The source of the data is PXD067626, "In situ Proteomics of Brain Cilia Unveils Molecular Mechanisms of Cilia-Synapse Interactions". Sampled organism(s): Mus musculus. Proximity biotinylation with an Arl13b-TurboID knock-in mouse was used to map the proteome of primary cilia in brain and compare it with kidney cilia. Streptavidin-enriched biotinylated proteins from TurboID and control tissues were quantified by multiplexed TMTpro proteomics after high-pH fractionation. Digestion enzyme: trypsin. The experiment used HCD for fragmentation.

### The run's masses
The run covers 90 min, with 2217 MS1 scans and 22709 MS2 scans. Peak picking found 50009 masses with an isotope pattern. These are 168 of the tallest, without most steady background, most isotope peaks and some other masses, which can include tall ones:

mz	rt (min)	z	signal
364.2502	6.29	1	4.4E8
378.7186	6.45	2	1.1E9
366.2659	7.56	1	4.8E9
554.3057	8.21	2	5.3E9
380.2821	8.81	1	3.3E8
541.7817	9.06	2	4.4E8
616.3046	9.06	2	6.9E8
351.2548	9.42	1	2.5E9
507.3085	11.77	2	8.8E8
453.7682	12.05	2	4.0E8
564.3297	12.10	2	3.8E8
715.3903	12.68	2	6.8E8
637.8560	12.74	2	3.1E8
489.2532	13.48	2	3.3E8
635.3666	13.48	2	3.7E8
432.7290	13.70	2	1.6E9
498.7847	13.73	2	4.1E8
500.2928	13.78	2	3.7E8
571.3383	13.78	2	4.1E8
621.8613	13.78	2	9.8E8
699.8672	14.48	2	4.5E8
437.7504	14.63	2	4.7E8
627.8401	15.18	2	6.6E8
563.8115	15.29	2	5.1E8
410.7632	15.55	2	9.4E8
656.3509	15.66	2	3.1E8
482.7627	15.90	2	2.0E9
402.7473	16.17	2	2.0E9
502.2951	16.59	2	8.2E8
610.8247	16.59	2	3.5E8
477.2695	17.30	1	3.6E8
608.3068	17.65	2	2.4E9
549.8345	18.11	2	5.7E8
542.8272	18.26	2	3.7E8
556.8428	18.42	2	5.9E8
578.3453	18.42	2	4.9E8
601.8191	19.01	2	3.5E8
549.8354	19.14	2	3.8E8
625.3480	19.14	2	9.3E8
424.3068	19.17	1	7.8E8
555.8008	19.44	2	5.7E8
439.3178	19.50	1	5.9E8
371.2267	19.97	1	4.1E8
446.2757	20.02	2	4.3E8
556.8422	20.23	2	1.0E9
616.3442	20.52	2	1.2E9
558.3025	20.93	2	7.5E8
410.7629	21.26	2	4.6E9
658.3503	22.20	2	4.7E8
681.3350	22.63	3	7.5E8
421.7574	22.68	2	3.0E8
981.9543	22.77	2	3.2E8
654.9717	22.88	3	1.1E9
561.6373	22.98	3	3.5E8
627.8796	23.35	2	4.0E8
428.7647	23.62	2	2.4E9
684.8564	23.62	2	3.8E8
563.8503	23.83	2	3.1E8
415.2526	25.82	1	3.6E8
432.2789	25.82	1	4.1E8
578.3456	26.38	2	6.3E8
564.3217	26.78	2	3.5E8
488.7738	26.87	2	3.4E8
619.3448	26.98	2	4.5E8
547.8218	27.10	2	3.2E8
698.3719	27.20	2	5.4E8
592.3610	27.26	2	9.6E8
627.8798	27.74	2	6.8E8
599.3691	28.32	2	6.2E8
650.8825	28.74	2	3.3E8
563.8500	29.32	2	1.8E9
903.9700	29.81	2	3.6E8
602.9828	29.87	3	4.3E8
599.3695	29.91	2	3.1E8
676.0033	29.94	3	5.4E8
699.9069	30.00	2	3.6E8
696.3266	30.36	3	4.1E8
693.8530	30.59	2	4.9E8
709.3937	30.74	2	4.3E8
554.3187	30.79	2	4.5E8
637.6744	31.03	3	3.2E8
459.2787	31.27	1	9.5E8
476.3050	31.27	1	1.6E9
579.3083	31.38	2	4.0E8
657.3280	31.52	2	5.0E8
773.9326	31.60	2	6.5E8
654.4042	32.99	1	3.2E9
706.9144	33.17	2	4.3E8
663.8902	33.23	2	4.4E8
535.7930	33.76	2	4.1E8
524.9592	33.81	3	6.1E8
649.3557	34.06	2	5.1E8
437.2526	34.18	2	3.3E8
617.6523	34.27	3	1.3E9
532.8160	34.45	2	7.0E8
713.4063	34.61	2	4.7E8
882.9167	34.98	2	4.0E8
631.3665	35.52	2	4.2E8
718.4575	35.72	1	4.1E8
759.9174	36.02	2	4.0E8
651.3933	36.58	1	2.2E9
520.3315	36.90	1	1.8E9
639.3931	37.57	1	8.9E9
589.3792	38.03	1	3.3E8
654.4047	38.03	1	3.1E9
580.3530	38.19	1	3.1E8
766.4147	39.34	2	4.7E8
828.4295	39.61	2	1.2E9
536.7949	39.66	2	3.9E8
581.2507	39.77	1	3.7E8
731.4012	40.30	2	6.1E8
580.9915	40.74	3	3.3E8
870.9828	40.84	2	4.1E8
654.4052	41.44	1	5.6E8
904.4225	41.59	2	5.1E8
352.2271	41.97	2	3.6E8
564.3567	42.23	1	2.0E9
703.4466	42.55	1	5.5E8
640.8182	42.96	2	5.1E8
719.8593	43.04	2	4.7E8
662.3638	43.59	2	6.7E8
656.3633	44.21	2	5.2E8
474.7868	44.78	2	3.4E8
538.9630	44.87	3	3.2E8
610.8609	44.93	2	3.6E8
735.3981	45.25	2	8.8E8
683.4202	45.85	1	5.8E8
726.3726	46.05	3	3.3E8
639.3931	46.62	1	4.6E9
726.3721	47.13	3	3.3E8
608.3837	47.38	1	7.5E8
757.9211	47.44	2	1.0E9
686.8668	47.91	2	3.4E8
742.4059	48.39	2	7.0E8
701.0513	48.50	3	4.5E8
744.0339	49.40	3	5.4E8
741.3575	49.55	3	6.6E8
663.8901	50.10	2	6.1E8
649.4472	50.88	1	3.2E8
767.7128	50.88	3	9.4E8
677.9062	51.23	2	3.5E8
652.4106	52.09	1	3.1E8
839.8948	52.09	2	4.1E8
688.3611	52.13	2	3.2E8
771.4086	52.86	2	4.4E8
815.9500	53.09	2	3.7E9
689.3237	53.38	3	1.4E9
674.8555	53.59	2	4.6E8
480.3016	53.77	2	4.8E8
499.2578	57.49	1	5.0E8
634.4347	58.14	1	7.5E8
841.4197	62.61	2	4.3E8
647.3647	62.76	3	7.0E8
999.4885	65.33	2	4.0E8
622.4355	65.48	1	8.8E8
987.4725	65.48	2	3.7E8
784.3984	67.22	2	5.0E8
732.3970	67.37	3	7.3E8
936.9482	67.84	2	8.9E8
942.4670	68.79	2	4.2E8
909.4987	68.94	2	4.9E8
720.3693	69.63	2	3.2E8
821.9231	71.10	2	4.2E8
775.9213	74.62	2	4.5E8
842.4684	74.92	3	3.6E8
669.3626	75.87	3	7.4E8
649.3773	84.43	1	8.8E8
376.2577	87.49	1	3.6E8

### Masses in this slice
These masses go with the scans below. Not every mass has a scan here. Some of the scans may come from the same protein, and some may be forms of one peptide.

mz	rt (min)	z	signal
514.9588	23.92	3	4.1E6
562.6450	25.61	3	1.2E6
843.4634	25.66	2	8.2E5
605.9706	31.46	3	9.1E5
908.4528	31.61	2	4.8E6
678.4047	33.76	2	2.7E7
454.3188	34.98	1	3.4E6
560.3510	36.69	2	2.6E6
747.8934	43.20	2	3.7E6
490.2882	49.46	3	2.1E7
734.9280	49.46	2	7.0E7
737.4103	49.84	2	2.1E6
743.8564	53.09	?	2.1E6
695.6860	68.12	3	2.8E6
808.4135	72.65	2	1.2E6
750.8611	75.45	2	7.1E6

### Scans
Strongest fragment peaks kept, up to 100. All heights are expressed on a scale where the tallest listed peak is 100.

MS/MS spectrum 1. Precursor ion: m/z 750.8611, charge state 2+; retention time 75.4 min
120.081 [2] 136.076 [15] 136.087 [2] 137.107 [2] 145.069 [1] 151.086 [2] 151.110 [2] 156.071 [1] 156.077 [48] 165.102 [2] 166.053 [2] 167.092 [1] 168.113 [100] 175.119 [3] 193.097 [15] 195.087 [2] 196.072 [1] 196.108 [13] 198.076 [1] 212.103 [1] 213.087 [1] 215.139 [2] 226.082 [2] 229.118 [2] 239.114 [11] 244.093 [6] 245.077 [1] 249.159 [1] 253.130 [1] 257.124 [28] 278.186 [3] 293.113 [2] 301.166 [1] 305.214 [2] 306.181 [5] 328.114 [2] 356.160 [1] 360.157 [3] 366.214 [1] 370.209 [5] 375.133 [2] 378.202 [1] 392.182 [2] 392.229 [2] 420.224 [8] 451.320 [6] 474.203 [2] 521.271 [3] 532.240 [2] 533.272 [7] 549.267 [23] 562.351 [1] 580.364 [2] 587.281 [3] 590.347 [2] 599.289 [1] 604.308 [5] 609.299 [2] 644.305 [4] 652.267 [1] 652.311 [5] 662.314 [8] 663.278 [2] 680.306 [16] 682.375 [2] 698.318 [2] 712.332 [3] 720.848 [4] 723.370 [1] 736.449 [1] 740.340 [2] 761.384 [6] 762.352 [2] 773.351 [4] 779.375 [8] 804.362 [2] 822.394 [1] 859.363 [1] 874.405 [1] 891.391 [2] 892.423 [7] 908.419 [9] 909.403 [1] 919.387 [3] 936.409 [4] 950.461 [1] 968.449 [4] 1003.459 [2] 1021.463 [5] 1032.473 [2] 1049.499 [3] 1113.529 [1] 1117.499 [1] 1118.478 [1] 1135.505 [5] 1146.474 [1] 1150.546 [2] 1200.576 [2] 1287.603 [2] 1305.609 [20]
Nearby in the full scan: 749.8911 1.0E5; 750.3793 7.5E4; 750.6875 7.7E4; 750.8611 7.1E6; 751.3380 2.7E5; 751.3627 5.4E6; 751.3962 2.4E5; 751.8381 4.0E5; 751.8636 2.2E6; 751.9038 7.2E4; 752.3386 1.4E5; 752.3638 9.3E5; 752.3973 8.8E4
Labelled peaks: none made
Peptide call: none found

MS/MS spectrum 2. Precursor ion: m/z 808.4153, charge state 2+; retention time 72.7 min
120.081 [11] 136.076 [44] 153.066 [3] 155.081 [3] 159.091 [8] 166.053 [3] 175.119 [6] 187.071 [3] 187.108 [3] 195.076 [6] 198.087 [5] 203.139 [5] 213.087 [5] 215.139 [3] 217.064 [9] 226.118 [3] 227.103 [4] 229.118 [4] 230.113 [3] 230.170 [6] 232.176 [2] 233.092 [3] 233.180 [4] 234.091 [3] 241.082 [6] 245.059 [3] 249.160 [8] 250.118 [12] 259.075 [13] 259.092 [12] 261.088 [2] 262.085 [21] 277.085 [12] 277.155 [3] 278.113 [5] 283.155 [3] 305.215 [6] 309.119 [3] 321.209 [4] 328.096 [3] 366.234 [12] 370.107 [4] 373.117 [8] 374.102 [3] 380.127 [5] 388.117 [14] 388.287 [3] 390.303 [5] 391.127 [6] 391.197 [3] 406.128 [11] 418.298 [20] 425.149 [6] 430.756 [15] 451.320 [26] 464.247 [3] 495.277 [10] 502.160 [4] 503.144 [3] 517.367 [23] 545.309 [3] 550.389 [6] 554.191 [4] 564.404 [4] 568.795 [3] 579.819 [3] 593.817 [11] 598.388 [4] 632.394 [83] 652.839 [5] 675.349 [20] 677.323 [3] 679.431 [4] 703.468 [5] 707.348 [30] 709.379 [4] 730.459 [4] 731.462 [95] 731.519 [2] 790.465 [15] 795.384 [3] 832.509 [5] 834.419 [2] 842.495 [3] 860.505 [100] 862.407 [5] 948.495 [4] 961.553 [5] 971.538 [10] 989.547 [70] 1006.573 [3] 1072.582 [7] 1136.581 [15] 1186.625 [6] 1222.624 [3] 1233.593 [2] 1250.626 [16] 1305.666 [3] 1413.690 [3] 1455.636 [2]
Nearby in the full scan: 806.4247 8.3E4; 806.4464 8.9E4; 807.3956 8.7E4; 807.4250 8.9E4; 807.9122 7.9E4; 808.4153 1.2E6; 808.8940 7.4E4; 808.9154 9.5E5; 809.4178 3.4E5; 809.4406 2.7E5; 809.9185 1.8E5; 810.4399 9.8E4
Labelled peaks:
136.076: imm Y
203.139: y2
229.118: VE internal
234.091: M(+15.99)N-CO internal
241.082: EE-H2O internal
249.160: YL-CO internal
250.118: NY-CO internal
259.075: EM(+15.99)-H2O internal
259.092: EE internal
262.085: M(+15.99)N internal
277.085: EM(+15.99) internal
277.155: YL internal
278.113: NY internal
305.215: whole tag
373.117: EM(+15.99)N-H2O internal
388.117: EEM(+15.99)-H2O internal
390.303: a1
391.127: EM(+15.99)N internal
391.197: NYL internal
406.128: EEM(+15.99) internal
418.298: b1
425.149: M(+15.99)NY internal
517.367: b2
554.191: EM(+15.99)NY internal
632.394: b3
703.468: a4
731.462: b4
832.509: a5
842.495: b5-H2O
860.505: b5
961.553: a6
971.538: b6-H2O
989.547: b6
1072.582: b7-CH4SO
1136.581: b7
1186.625: b8-CH4SO
1222.624: a8
1233.593: b8-NH3
1250.626: b8
1413.690: b9
Peptide call: (+304.21)-LVDVEEM(+15.99)NYLA, high, 99%
Protein: Long-chain-fatty-acid--CoA ligase 1 (Acsl1, P41216)

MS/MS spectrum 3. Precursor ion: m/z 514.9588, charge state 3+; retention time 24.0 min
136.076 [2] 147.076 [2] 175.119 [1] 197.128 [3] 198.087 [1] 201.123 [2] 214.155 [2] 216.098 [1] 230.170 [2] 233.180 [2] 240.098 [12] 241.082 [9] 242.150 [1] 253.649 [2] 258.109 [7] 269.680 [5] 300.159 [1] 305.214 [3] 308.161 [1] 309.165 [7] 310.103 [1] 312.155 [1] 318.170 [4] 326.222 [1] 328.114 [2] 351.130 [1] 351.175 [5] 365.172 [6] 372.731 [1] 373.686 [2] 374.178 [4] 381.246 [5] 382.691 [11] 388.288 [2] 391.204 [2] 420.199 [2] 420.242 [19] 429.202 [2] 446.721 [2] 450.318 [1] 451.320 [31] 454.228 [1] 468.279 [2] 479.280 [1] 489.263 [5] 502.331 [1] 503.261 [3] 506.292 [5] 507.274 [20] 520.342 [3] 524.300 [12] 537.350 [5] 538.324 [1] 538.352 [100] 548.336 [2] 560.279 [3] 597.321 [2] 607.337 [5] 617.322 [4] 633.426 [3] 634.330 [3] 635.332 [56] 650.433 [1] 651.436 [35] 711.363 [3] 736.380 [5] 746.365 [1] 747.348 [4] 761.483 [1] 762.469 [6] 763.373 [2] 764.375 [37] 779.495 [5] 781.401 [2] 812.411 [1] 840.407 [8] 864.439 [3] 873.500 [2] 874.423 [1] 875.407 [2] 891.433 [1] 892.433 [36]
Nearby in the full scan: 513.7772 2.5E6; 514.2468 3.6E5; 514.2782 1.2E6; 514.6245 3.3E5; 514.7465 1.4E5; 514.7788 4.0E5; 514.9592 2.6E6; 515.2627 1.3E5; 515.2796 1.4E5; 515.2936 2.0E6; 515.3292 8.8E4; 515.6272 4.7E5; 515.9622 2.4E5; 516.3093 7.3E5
Labelled peaks:
198.087: SQ-H2O internal
201.123: LS internal
214.155: QL-CO internal
216.098: SQ internal
240.098: QE-H2O internal
242.150: QL internal
258.109: QE internal
269.680: y2(2+)
305.214: whole tag
326.222: y3(2+)
381.246: y4-H2O(2+)
420.242: b1
451.320: y1
479.280: a2
489.263: b2-H2O
507.274: b2
520.342: y2-H2O
538.352: y2
607.337: a3
617.322: b3-H2O
633.426: y3-H2O
635.332: b3
651.436: y3
736.380: a4
746.365: b4-H2O
747.348: b4-NH3
761.483: y4-H2O
762.469: y4-NH3
764.375: b4
779.495: y4
864.439: a5
874.423: b5-H2O
875.407: b5-NH3
892.433: b5
Peptide call: (+304.21)-DSQEQLSK(+304.21), high, 99%
Protein: Rho-associated protein kinase 2 (Rock2, P70336)

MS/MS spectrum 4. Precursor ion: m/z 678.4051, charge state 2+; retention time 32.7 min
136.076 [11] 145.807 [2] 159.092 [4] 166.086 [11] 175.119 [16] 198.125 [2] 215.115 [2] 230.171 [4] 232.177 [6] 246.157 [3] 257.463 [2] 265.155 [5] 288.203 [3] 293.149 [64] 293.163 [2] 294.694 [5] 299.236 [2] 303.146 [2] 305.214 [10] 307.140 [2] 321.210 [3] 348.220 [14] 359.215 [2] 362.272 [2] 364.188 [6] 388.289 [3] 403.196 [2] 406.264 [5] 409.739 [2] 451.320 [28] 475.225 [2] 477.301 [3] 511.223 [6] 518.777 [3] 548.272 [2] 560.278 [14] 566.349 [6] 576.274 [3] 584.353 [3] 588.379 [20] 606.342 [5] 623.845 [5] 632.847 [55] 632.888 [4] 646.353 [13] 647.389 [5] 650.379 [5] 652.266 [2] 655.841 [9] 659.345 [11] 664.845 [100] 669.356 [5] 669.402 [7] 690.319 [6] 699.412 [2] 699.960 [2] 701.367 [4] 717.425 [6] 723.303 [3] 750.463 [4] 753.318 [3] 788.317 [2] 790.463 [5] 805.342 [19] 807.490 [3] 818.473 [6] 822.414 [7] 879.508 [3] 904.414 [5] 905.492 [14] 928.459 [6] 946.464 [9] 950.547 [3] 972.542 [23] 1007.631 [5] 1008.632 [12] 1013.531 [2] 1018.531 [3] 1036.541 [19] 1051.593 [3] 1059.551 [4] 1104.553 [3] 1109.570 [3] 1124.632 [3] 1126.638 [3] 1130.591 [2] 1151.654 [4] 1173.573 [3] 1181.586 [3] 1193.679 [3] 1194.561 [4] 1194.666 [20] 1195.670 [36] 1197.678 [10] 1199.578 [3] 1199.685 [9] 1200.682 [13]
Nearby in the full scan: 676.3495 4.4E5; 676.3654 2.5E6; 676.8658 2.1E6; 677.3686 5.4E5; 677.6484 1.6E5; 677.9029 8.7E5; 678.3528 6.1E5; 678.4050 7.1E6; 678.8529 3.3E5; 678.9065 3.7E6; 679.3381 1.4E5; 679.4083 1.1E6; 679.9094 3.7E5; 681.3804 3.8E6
Labelled peaks:
305.214: whole tag
406.264: b1
451.320: y1
477.301: b2
566.349: y2
606.342: b3
669.402: p-H2O(2+)
750.463: y4
790.463: b5
879.508: y5
905.492: b6
950.547: y6
Peptide call: (+304.21)-TAEALDK(+304.21), fairly high, 85% or another sequence or form, very low, 15%
Protein: Long-chain-fatty-acid--CoA ligase 1 (Acsl1, P41216)

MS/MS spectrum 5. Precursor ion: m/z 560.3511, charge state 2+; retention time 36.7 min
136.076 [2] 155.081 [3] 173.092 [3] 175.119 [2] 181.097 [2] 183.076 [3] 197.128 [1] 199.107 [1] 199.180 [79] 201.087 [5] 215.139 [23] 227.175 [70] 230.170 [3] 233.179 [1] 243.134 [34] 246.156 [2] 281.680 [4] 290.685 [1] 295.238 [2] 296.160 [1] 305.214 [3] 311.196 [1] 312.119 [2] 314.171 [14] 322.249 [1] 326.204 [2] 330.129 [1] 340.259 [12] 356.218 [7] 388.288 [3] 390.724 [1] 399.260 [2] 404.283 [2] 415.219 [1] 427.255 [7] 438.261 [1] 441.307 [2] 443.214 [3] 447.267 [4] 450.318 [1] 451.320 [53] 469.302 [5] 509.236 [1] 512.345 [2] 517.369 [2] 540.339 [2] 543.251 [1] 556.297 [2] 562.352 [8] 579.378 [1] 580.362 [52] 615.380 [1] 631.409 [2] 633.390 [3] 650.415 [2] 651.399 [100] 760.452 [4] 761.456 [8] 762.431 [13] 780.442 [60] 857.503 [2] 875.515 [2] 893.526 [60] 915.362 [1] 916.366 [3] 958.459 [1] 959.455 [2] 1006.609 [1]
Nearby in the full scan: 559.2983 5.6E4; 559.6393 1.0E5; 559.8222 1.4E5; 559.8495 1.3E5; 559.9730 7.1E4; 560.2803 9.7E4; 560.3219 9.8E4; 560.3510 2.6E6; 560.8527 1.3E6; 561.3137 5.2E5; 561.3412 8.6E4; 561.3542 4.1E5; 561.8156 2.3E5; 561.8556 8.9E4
Labelled peaks:
173.092: EA-CO internal
183.076: EA-H2O internal
199.180: a2
201.087: EA internal
215.139: LE-CO internal
227.175: b2
243.134: LE internal
296.160: LEA-H2O internal
305.214: whole tag
312.119: EAE-H2O internal
314.171: LEA internal
322.249: b3-H2O
330.129: EAE internal
340.259: b3
356.218: LLE internal
390.724: y4(2+)
427.255: LLEA internal
438.261: y5-H2O(2+)
441.307: a4
443.214: LEAE internal
447.267: y5(2+)
451.320: y1
469.302: b4
512.345: a5
540.339: b5
562.352: y2-H2O
580.362: y2
633.390: y3-H2O
651.399: y3
762.431: y4-H2O
780.442: y4
875.515: y5-H2O
893.526: y5
1006.609: y6
Peptide call: LLLEAEK(+304.21), fairly high, 95% or IILEAEK(+304.21), very low, 5%
Leucine and isoleucine cannot be told apart here.
Protein: Rho-associated protein kinase 2 (Rock2, P70336) (or a close relative)

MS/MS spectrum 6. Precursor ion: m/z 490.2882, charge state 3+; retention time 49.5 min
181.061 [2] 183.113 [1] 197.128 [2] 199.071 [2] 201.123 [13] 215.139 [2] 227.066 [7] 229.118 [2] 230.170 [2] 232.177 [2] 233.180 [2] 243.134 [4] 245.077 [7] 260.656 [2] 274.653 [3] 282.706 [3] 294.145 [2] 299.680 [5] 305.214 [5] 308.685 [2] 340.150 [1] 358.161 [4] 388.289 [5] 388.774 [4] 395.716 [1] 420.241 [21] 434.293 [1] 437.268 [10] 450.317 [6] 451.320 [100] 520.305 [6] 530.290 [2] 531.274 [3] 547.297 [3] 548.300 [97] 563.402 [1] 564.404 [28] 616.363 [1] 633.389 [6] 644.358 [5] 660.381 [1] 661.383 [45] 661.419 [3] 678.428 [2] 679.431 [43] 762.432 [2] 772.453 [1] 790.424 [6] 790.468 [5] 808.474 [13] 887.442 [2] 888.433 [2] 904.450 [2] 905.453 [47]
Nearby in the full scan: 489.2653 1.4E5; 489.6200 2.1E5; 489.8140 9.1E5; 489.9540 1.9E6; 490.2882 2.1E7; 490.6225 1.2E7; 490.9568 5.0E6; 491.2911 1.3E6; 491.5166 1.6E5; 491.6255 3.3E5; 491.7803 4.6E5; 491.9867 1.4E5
Labelled peaks:
201.123: DL-CO internal
215.139: LE-CO internal
227.066: ED-H2O internal
229.118: DL internal
243.134: LE internal
245.077: ED internal
282.706: y2(2+)
305.214: whole tag
340.150: LED-H2O internal
358.161: LED internal
420.241: b1
434.293: y1-NH3
451.320: y1
520.305: a2
530.290: b2-H2O
531.274: b2-NH3
548.300: b2
564.404: y2
633.389: a3
644.358: b3-NH3
661.383: b3
661.419: y3-H2O
679.431: y3
762.432: a4
790.424: b4
790.468: y4-H2O
808.474: y4
887.442: b5-H2O
888.433: b5-NH3
905.453: b5
Peptide call: (+304.21)-DQLEDLK(+304.21), high, 99%
Protein: Rho-associated protein kinase 2 (Rock2, P70336)

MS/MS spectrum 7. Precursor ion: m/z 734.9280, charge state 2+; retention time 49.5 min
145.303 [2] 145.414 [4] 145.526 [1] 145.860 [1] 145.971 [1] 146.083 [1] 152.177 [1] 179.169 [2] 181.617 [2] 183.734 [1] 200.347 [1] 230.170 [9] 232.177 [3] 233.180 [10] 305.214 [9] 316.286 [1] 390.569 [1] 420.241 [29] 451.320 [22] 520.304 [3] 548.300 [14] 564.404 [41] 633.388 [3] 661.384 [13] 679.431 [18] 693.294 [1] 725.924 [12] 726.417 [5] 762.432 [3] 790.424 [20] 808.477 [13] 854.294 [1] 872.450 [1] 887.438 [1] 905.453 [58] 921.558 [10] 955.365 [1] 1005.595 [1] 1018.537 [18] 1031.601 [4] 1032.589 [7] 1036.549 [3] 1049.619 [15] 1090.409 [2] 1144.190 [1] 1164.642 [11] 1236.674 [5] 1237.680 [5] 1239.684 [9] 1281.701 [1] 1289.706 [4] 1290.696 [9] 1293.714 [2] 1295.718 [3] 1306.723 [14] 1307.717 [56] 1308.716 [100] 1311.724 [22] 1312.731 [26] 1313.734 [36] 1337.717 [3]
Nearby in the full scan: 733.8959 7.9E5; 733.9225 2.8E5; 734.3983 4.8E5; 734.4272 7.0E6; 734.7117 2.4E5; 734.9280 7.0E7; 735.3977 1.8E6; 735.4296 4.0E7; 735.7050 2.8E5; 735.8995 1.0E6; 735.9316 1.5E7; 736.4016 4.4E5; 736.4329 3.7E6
Same neutral mass as scan 6, in a different charge state and at about the same time. Recurring here: that scan's b2, b3, b4, b5, y1, y2, y3 and y4.
Labelled peaks:
305.214: whole tag
420.241: b1
451.320: y1
520.304: a2
548.300: b2
564.404: y2
633.388: a3
661.384: b3
679.431: y3
725.924: p-H2O(2+)
726.417: p-NH3(2+)
762.432: a4
790.424: b4
808.477: y4
887.438: b5-H2O
905.453: b5
921.558: y5
1018.537: b6
1031.601: y6-H2O
1032.589: y6-NH3
1049.619: y6
Peptide call: (+304.21)-DQLEDLK(+304.21), high, 99%
Protein: Rho-associated protein kinase 2 (Rock2, P70336)

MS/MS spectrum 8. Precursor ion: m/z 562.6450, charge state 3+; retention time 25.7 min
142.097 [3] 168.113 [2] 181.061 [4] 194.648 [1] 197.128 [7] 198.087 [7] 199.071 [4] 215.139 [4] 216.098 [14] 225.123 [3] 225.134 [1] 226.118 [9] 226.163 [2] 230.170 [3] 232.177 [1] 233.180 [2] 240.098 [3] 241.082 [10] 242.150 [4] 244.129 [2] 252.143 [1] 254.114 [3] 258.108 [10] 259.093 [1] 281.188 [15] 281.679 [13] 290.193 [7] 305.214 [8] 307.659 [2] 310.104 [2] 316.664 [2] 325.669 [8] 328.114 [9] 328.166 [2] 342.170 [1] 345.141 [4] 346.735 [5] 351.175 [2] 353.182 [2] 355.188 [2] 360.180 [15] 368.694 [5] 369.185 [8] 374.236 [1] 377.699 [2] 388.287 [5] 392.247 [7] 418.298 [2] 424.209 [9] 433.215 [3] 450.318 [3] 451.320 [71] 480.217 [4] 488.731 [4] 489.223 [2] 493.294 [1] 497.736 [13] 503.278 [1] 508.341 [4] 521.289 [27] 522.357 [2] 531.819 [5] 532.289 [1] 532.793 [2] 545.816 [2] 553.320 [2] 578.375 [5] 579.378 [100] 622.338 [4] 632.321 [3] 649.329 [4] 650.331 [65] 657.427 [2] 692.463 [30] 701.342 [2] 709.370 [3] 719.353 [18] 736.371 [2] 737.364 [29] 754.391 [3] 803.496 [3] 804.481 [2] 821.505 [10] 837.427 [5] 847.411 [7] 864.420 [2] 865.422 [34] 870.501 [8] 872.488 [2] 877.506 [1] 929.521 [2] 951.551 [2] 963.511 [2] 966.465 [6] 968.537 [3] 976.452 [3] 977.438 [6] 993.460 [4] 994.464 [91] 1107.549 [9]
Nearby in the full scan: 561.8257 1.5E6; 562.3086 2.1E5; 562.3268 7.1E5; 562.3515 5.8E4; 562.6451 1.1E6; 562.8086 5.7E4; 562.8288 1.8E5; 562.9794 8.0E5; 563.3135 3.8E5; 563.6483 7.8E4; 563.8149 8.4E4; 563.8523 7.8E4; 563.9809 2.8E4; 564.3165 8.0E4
Labelled peaks:
198.087: SQ-H2O internal
216.098: SQ internal
226.163: y1(2+)
240.098: QE-H2O internal
241.082: EE-H2O internal
242.150: IQ internal
258.108: QE internal
259.093: EE internal
281.679: y2-NH3(2+)
290.193: y2(2+)
305.214: whole tag
345.141: ESQ internal
346.735: y3(2+)
392.247: b1
451.320: y1
493.294: a2
503.278: b2-H2O
521.289: b2
579.378: y2
622.338: a3
632.321: b3-H2O
650.331: b3
692.463: y3
709.370: a4
719.353: b4-H2O
737.364: b4
803.496: y4-H2O
804.481: y4-NH3
821.505: y4
837.427: a5
847.411: b5-H2O
865.422: b5
966.465: a6
976.452: b6-H2O
977.438: b6-NH3
994.464: b6
1107.549: b7
Peptide call: (+304.21)-SEESQEIQK(+304.21), high, 99%
Protein: Rho-associated protein kinase 2 (Rock2, P70336)

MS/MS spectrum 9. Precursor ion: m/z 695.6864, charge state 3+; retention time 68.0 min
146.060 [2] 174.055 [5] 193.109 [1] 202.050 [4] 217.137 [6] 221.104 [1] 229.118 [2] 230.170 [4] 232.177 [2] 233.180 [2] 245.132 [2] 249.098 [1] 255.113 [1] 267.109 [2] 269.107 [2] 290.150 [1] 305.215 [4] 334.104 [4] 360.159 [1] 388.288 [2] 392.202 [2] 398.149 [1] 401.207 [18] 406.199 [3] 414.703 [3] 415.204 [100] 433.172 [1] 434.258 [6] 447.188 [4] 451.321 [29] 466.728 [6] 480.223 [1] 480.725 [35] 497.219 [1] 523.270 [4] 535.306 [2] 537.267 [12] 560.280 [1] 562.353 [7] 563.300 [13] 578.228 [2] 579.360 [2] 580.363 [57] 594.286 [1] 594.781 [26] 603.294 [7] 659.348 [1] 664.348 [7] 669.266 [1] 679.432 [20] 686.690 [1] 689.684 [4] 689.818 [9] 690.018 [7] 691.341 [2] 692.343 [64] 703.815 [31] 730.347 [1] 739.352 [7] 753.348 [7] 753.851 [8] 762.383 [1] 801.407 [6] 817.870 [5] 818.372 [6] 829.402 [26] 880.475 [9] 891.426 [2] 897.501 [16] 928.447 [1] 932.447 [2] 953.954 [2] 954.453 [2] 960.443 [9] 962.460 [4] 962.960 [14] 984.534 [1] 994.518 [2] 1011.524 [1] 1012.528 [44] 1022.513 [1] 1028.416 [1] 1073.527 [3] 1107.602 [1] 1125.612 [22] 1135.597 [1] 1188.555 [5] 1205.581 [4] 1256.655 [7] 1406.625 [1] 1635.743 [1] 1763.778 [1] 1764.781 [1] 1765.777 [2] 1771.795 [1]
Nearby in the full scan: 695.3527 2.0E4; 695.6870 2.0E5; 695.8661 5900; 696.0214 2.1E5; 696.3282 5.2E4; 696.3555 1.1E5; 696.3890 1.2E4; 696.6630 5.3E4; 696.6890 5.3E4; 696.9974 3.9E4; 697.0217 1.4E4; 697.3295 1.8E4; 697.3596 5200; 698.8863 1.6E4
Labelled peaks:
217.137: MI-CO internal
229.118: ID internal
245.132: MI internal
249.098: EH-H2O internal
267.109: EH internal
269.107: HM internal
305.215: whole tag
334.104: DW(+31.99) internal
360.159: MID internal
398.149: EHM internal
406.199: b4-H2O(2+)
415.204: b4(2+)
433.172: DW(+31.99)V internal
434.258: b1
447.188: IDW(+31.99) internal
451.321: y1
480.725: b5(2+)
497.219: HMID internal
535.306: a2
537.267: b6(2+)
562.353: y2-H2O
563.300: b2
578.228: MIDW(+31.99) internal
580.363: y2
594.781: b7(2+)
664.348: a3
679.432: y3
689.684: p-H2O(3+)
690.018: p-NH3(3+)
692.343: b3
703.815: b8(2+)
753.348: b9(2+)
753.851: b9(2+)+i
801.407: a4
817.870: b10(2+)
818.372: b10(2+)+i
829.402: b4
880.475: y4-NH3
897.501: y4
932.447: a5
960.443: b5
994.518: y5-H2O
1012.528: y5
1073.527: b6
1107.602: y6-H2O
1125.612: y6
1188.555: b7
1256.655: y7
1406.625: b8
Peptide call: (+304.21)-EEEHMIDW(+31.99)VEK(+304.21), fairly high, 90%
Protein: ATP synthase peripheral stalk subunit b, mitochondrial (Atp5pb, Q9CQQ7)

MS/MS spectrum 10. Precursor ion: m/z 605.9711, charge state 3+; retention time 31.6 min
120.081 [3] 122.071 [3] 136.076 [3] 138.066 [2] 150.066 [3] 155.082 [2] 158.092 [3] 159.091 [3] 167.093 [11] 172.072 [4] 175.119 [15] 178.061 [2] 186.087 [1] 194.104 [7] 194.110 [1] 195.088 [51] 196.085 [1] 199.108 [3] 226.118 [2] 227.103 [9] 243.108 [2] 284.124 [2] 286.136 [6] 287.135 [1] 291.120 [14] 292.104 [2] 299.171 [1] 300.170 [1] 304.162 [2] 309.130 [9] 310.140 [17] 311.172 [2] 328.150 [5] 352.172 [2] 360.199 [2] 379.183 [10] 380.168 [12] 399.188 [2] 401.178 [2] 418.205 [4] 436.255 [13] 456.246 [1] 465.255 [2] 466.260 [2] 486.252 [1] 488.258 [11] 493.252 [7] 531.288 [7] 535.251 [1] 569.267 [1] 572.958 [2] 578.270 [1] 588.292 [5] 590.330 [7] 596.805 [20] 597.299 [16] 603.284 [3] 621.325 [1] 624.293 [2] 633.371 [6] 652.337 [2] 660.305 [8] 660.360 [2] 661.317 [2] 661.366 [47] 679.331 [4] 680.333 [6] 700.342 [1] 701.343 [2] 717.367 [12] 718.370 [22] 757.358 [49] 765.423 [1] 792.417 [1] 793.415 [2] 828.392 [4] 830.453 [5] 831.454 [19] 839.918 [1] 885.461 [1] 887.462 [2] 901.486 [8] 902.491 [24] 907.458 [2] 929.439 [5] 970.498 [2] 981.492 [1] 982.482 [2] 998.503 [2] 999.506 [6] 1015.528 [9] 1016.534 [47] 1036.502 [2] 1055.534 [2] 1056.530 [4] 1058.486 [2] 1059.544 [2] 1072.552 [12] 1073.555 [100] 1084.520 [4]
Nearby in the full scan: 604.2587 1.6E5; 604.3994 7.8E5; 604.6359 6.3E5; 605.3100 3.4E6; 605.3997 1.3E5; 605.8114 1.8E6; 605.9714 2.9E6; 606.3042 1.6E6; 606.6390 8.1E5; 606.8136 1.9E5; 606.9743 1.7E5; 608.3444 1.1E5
Labelled peaks:
158.092: y1-NH3
175.119: y1
186.087: GAG internal
226.118: PGA internal
310.140: PET-H2O internal
328.150: PET internal
360.199: y4
379.183: y9(2+)
399.188: APET internal
436.255: b1
488.258: y6
569.267: y13-H2O(2+)
578.270: y13(2+)
590.330: b3
603.284: y7
633.371: a4
660.305: y8
661.366: b4
757.358: y9
828.392: y10
887.462: b6
929.439: y11
970.498: b7-H2O
1058.486: y12
1059.544: b8
Peptide call: (+304.21)-MPGAPETAPGDGAGAGR, high, 99%
Protein: a variant or close relative of Rho-associated protein kinase 2 (Rock2, P70336)

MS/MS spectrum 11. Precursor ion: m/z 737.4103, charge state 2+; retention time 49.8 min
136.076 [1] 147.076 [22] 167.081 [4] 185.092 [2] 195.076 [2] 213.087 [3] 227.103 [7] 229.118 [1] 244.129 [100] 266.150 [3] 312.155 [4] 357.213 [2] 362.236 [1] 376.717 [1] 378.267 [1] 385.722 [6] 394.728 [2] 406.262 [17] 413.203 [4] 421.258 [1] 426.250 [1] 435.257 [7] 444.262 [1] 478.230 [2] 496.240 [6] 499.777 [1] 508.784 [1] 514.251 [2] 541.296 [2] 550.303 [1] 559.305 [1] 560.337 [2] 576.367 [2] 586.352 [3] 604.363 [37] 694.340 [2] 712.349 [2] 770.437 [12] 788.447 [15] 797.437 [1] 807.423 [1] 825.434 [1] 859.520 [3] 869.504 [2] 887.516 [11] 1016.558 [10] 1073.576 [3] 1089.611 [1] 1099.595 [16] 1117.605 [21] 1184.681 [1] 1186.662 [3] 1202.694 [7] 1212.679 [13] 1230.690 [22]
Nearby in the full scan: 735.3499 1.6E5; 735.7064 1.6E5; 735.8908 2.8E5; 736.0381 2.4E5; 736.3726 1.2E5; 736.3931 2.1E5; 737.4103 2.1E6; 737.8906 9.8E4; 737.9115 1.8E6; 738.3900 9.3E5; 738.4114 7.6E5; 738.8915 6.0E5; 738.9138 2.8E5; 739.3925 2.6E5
Labelled peaks:
147.076: y1
167.081: PS-H2O internal
185.092: PS internal
227.103: y2-NH3
229.118: VE internal
244.129: y2
357.213: y3
378.267: a1
406.262: b1
413.203: PSVE internal
514.251: PSVET internal
576.367: a3
586.352: b3-H2O
604.363: b3
770.437: b5-H2O
788.447: b5
859.520: a6
869.504: b6-H2O
887.516: b6
1016.558: b7
1089.611: a8
1099.595: b8-H2O
1117.605: b8
1202.694: a9
1212.679: b9-H2O
1230.690: b9
Peptide call: (+304.21)-TPTPSVETLPQ, high, 99%
Protein: Calmodulin-regulated spectrin-associated protein 1 (Camsap1, A2AHC3)

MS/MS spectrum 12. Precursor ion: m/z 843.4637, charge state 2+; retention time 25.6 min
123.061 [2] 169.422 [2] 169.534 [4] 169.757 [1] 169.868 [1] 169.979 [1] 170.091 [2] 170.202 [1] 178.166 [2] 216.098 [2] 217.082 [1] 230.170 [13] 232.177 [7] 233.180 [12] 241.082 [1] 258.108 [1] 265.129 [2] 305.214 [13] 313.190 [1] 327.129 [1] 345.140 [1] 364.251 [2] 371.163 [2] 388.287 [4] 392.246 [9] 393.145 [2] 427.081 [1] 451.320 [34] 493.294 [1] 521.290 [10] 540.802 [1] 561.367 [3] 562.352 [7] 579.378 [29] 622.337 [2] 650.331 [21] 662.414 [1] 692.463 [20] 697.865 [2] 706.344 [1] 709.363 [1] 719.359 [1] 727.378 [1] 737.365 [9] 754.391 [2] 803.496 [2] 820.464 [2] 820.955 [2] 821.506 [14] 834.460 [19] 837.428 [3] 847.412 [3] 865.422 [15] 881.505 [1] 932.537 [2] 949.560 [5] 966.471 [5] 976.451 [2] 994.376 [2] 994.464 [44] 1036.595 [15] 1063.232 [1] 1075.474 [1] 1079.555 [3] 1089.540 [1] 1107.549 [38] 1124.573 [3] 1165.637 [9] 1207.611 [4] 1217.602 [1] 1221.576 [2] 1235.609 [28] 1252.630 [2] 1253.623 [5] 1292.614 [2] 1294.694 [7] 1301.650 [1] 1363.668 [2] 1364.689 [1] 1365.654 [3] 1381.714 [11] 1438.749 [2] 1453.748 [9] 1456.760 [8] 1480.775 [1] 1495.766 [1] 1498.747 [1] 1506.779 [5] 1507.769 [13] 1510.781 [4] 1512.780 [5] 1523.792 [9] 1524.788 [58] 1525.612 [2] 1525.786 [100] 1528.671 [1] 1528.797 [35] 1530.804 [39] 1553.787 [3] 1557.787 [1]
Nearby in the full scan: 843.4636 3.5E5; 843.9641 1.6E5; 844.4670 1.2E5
Same neutral mass as scan 8, at another charge and at about the same time. The peaks in common include that scan's b4, b5, b6, b7, y1, y2, y3 and y4.
Labelled peaks:
216.098: SQ internal
217.082: ES internal
258.108: QE internal
305.214: whole tag
327.129: ESQ-H2O internal
345.140: ESQ internal
364.251: a1
392.246: b1
451.320: y1
493.294: a2
521.290: b2
561.367: y2-H2O
562.352: y2-NH3
579.378: y2
622.337: a3
650.331: b3
692.463: y3
719.359: b4-H2O
737.365: b4
803.496: y4-H2O
821.506: y4
834.460: p-H2O(2+)
837.428: a5
847.412: b5-H2O
865.422: b5
932.537: y5-NH3
949.560: y5
966.471: a6
976.451: b6-H2O
994.464: b6
1036.595: y6
1079.555: a7
1089.540: b7-H2O
1107.549: b7
1165.637: y7
1207.611: a8
1217.602: b8-H2O
1235.609: b8
Peptide call: (+304.21)-SEESQEIQK(+304.21), high, 99%
Protein: Rho-associated protein kinase 2 (Rock2, P70336)

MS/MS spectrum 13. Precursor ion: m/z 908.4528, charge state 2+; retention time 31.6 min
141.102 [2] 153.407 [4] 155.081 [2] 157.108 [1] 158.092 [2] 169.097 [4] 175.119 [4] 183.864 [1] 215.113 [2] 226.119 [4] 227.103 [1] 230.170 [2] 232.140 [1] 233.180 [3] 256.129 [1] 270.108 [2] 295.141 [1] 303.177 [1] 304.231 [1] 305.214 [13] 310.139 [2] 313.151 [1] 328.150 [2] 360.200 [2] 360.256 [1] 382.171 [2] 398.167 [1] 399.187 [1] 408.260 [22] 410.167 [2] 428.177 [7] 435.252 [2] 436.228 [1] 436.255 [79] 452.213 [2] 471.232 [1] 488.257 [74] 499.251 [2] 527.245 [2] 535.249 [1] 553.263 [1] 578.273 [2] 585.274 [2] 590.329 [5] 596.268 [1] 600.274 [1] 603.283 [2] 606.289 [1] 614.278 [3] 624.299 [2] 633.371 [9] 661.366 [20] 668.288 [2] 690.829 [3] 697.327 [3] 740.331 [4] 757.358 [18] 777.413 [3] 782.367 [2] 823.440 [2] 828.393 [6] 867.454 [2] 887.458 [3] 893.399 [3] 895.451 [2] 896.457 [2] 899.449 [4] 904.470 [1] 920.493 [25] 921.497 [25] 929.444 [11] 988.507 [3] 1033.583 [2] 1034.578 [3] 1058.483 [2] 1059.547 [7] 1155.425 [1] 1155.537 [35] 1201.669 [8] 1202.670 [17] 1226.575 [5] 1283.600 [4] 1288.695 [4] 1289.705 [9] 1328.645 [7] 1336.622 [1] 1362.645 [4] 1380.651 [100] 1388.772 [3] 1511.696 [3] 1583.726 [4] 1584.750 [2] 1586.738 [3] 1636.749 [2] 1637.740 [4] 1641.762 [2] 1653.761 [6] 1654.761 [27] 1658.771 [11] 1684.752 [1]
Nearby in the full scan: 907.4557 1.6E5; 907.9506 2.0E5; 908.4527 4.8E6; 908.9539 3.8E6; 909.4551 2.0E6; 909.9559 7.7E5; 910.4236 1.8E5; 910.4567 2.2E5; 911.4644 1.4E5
Same neutral mass as scan 10, at another charge and at about the same time. Shared peaks include scan 10's y4, y6, y7, y9, y10, y11, y12 and y13(2+).
Labelled peaks:
141.102: AP-CO internal
155.081: PG internal
157.108: y1-H2O
158.092: y1-NH3
169.097: AP internal
175.119: y1
215.113: y2-NH3
226.119: PGA internal
227.103: PE internal
232.140: y2
270.108: PGD internal
303.177: y3
305.214: whole tag
310.139: PET-H2O internal
328.150: PET internal
360.200: y4
398.167: PGDGA internal
399.187: APET internal
408.260: a1
436.255: b1
452.213: PGAPE internal
471.232: y6-NH3
488.257: y6
553.263: PGAPET internal
578.273: y13(2+)
585.274: y7-H2O
590.329: b3
603.283: y7
633.371: a4
661.366: b4
690.829: y16(2+)
740.331: y9-NH3
757.358: y9
828.393: y10
887.458: b6
899.449: p-H2O(2+)
929.444: y11
988.507: b7
1058.483: y12
1059.547: b8
1155.537: y13
1226.575: y14
1283.600: y15
1328.645: b11
1362.645: y16-H2O
1380.651: y16
1584.750: b15
Peptide call: (+304.21)-MPGAPETAPGDGAGAGR, high, 99%
Protein: a variant or close relative of Rho-associated protein kinase 2 (Rock2, P70336)

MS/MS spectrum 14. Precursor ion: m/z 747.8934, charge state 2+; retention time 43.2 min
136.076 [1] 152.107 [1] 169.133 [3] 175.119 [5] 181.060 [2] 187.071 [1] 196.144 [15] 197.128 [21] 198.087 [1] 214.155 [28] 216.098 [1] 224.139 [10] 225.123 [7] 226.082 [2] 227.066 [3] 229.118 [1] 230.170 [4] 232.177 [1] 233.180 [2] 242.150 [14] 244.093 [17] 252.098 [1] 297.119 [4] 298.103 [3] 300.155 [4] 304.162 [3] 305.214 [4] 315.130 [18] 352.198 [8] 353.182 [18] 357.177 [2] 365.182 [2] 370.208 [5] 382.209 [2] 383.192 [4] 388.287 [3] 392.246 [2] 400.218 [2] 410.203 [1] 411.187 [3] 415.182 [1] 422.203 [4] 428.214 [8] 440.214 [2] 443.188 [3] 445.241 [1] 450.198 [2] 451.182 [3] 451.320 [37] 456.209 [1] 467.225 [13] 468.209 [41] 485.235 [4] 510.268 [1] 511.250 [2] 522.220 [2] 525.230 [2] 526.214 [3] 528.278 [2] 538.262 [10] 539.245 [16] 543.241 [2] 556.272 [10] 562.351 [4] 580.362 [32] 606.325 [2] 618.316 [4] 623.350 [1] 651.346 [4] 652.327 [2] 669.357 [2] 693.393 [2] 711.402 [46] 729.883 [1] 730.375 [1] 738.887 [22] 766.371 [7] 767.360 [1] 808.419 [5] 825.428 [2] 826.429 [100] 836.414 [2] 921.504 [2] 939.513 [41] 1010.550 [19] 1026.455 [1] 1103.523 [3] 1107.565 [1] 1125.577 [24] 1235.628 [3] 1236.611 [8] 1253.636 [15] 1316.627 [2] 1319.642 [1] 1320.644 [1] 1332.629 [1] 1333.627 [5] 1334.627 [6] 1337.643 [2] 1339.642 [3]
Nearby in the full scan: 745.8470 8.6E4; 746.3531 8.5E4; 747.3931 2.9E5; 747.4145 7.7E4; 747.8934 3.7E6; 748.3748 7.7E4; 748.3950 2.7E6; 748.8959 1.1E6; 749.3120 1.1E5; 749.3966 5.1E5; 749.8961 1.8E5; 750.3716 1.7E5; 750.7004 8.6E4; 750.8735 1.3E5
Labelled peaks:
187.071: DA internal
214.155: a2
216.098: QD-CO internal
224.139: b2-H2O
225.123: b2-NH3
229.118: ID internal
242.150: b2
244.093: QD internal
300.155: DAI internal
305.214: whole tag
315.130: QDA internal
352.198: b3-H2O
353.182: b3-NH3
357.177: IQD internal
370.208: b3
415.182: DAID internal
428.214: IQDA internal
451.320: y1
467.225: b4-H2O
468.209: b4-NH3
485.235: b4
528.278: a5
538.262: b5-H2O
539.245: b5-NH3
556.272: b5
562.351: y2-H2O
580.362: y2
618.316: y8-H2O(2+)
651.346: b6-H2O
652.327: b6-NH3
669.357: b6
693.393: y3-H2O
711.402: y3
738.887: p-H2O(2+)
766.371: b7-H2O
767.360: b7-NH3
808.419: y4-H2O
826.429: y4
921.504: y5-H2O
939.513: y5
1010.550: y6
1026.455: b9-H2O
1107.565: y7-H2O
1125.577: y7
1235.628: y8-H2O
1236.611: y8-NH3
1253.636: y8
Peptide call: QIQDAIDMEK(+304.21), high, 99%
Protein: ATP synthase peripheral stalk subunit b, mitochondrial (Atp5pb, Q9CQQ7)

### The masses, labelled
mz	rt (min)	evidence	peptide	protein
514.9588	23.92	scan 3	(+304.21)-DSQEQLSK(+304.21)	Rock2
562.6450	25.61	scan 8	(+304.21)-SEESQEIQK(+304.21)	Rock2
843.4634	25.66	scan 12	(+304.21)-SEESQEIQK(+304.21)	Rock2
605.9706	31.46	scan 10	(+304.21)-MPGAPETAPGDGAGAGR	a variant or close relative of Rock2
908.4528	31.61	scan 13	(+304.21)-MPGAPETAPGDGAGAGR	a variant or close relative of Rock2
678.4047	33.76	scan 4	(+304.21)-TAEALDK(+304.21)	Acsl1
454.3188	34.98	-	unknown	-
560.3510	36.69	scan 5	LLLEAEK(+304.21)	Rock2 (or a close relative)
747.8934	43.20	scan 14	QIQDAIDMEK(+304.21)	Atp5pb
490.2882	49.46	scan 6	(+304.21)-DQLEDLK(+304.21)	Rock2
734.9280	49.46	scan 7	(+304.21)-DQLEDLK(+304.21)	Rock2
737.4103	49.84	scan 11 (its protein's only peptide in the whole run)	(+304.21)-TPTPSVETLPQ	Camsap1 (rests on one peptide)
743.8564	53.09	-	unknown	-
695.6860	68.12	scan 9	(+304.21)-EEEHMIDW(+31.99)VEK(+304.21)	Atp5pb
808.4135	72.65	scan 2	(+304.21)-LVDVEEM(+15.99)NYLA	Acsl1
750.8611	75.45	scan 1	unknown	-

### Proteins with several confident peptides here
- Scans 2 and 4: 2 peptides of Long-chain-fatty-acid--CoA ligase 1 (Acsl1, P41216). These scans cover residues 492-502 and 527-533 of its 699 residues.
- Scans 3, 5, 6, 7, 8, 10, 12 and 13: 5 peptides of Rho-associated protein kinase 2 (Rock2, P70336) or of its close relatives.
- Scans 9 and 14: 2 peptides of ATP synthase peripheral stalk subunit b, mitochondrial (Atp5pb, Q9CQQ7). These scans cover residues 145-154 and 211-221 of its 256 residues.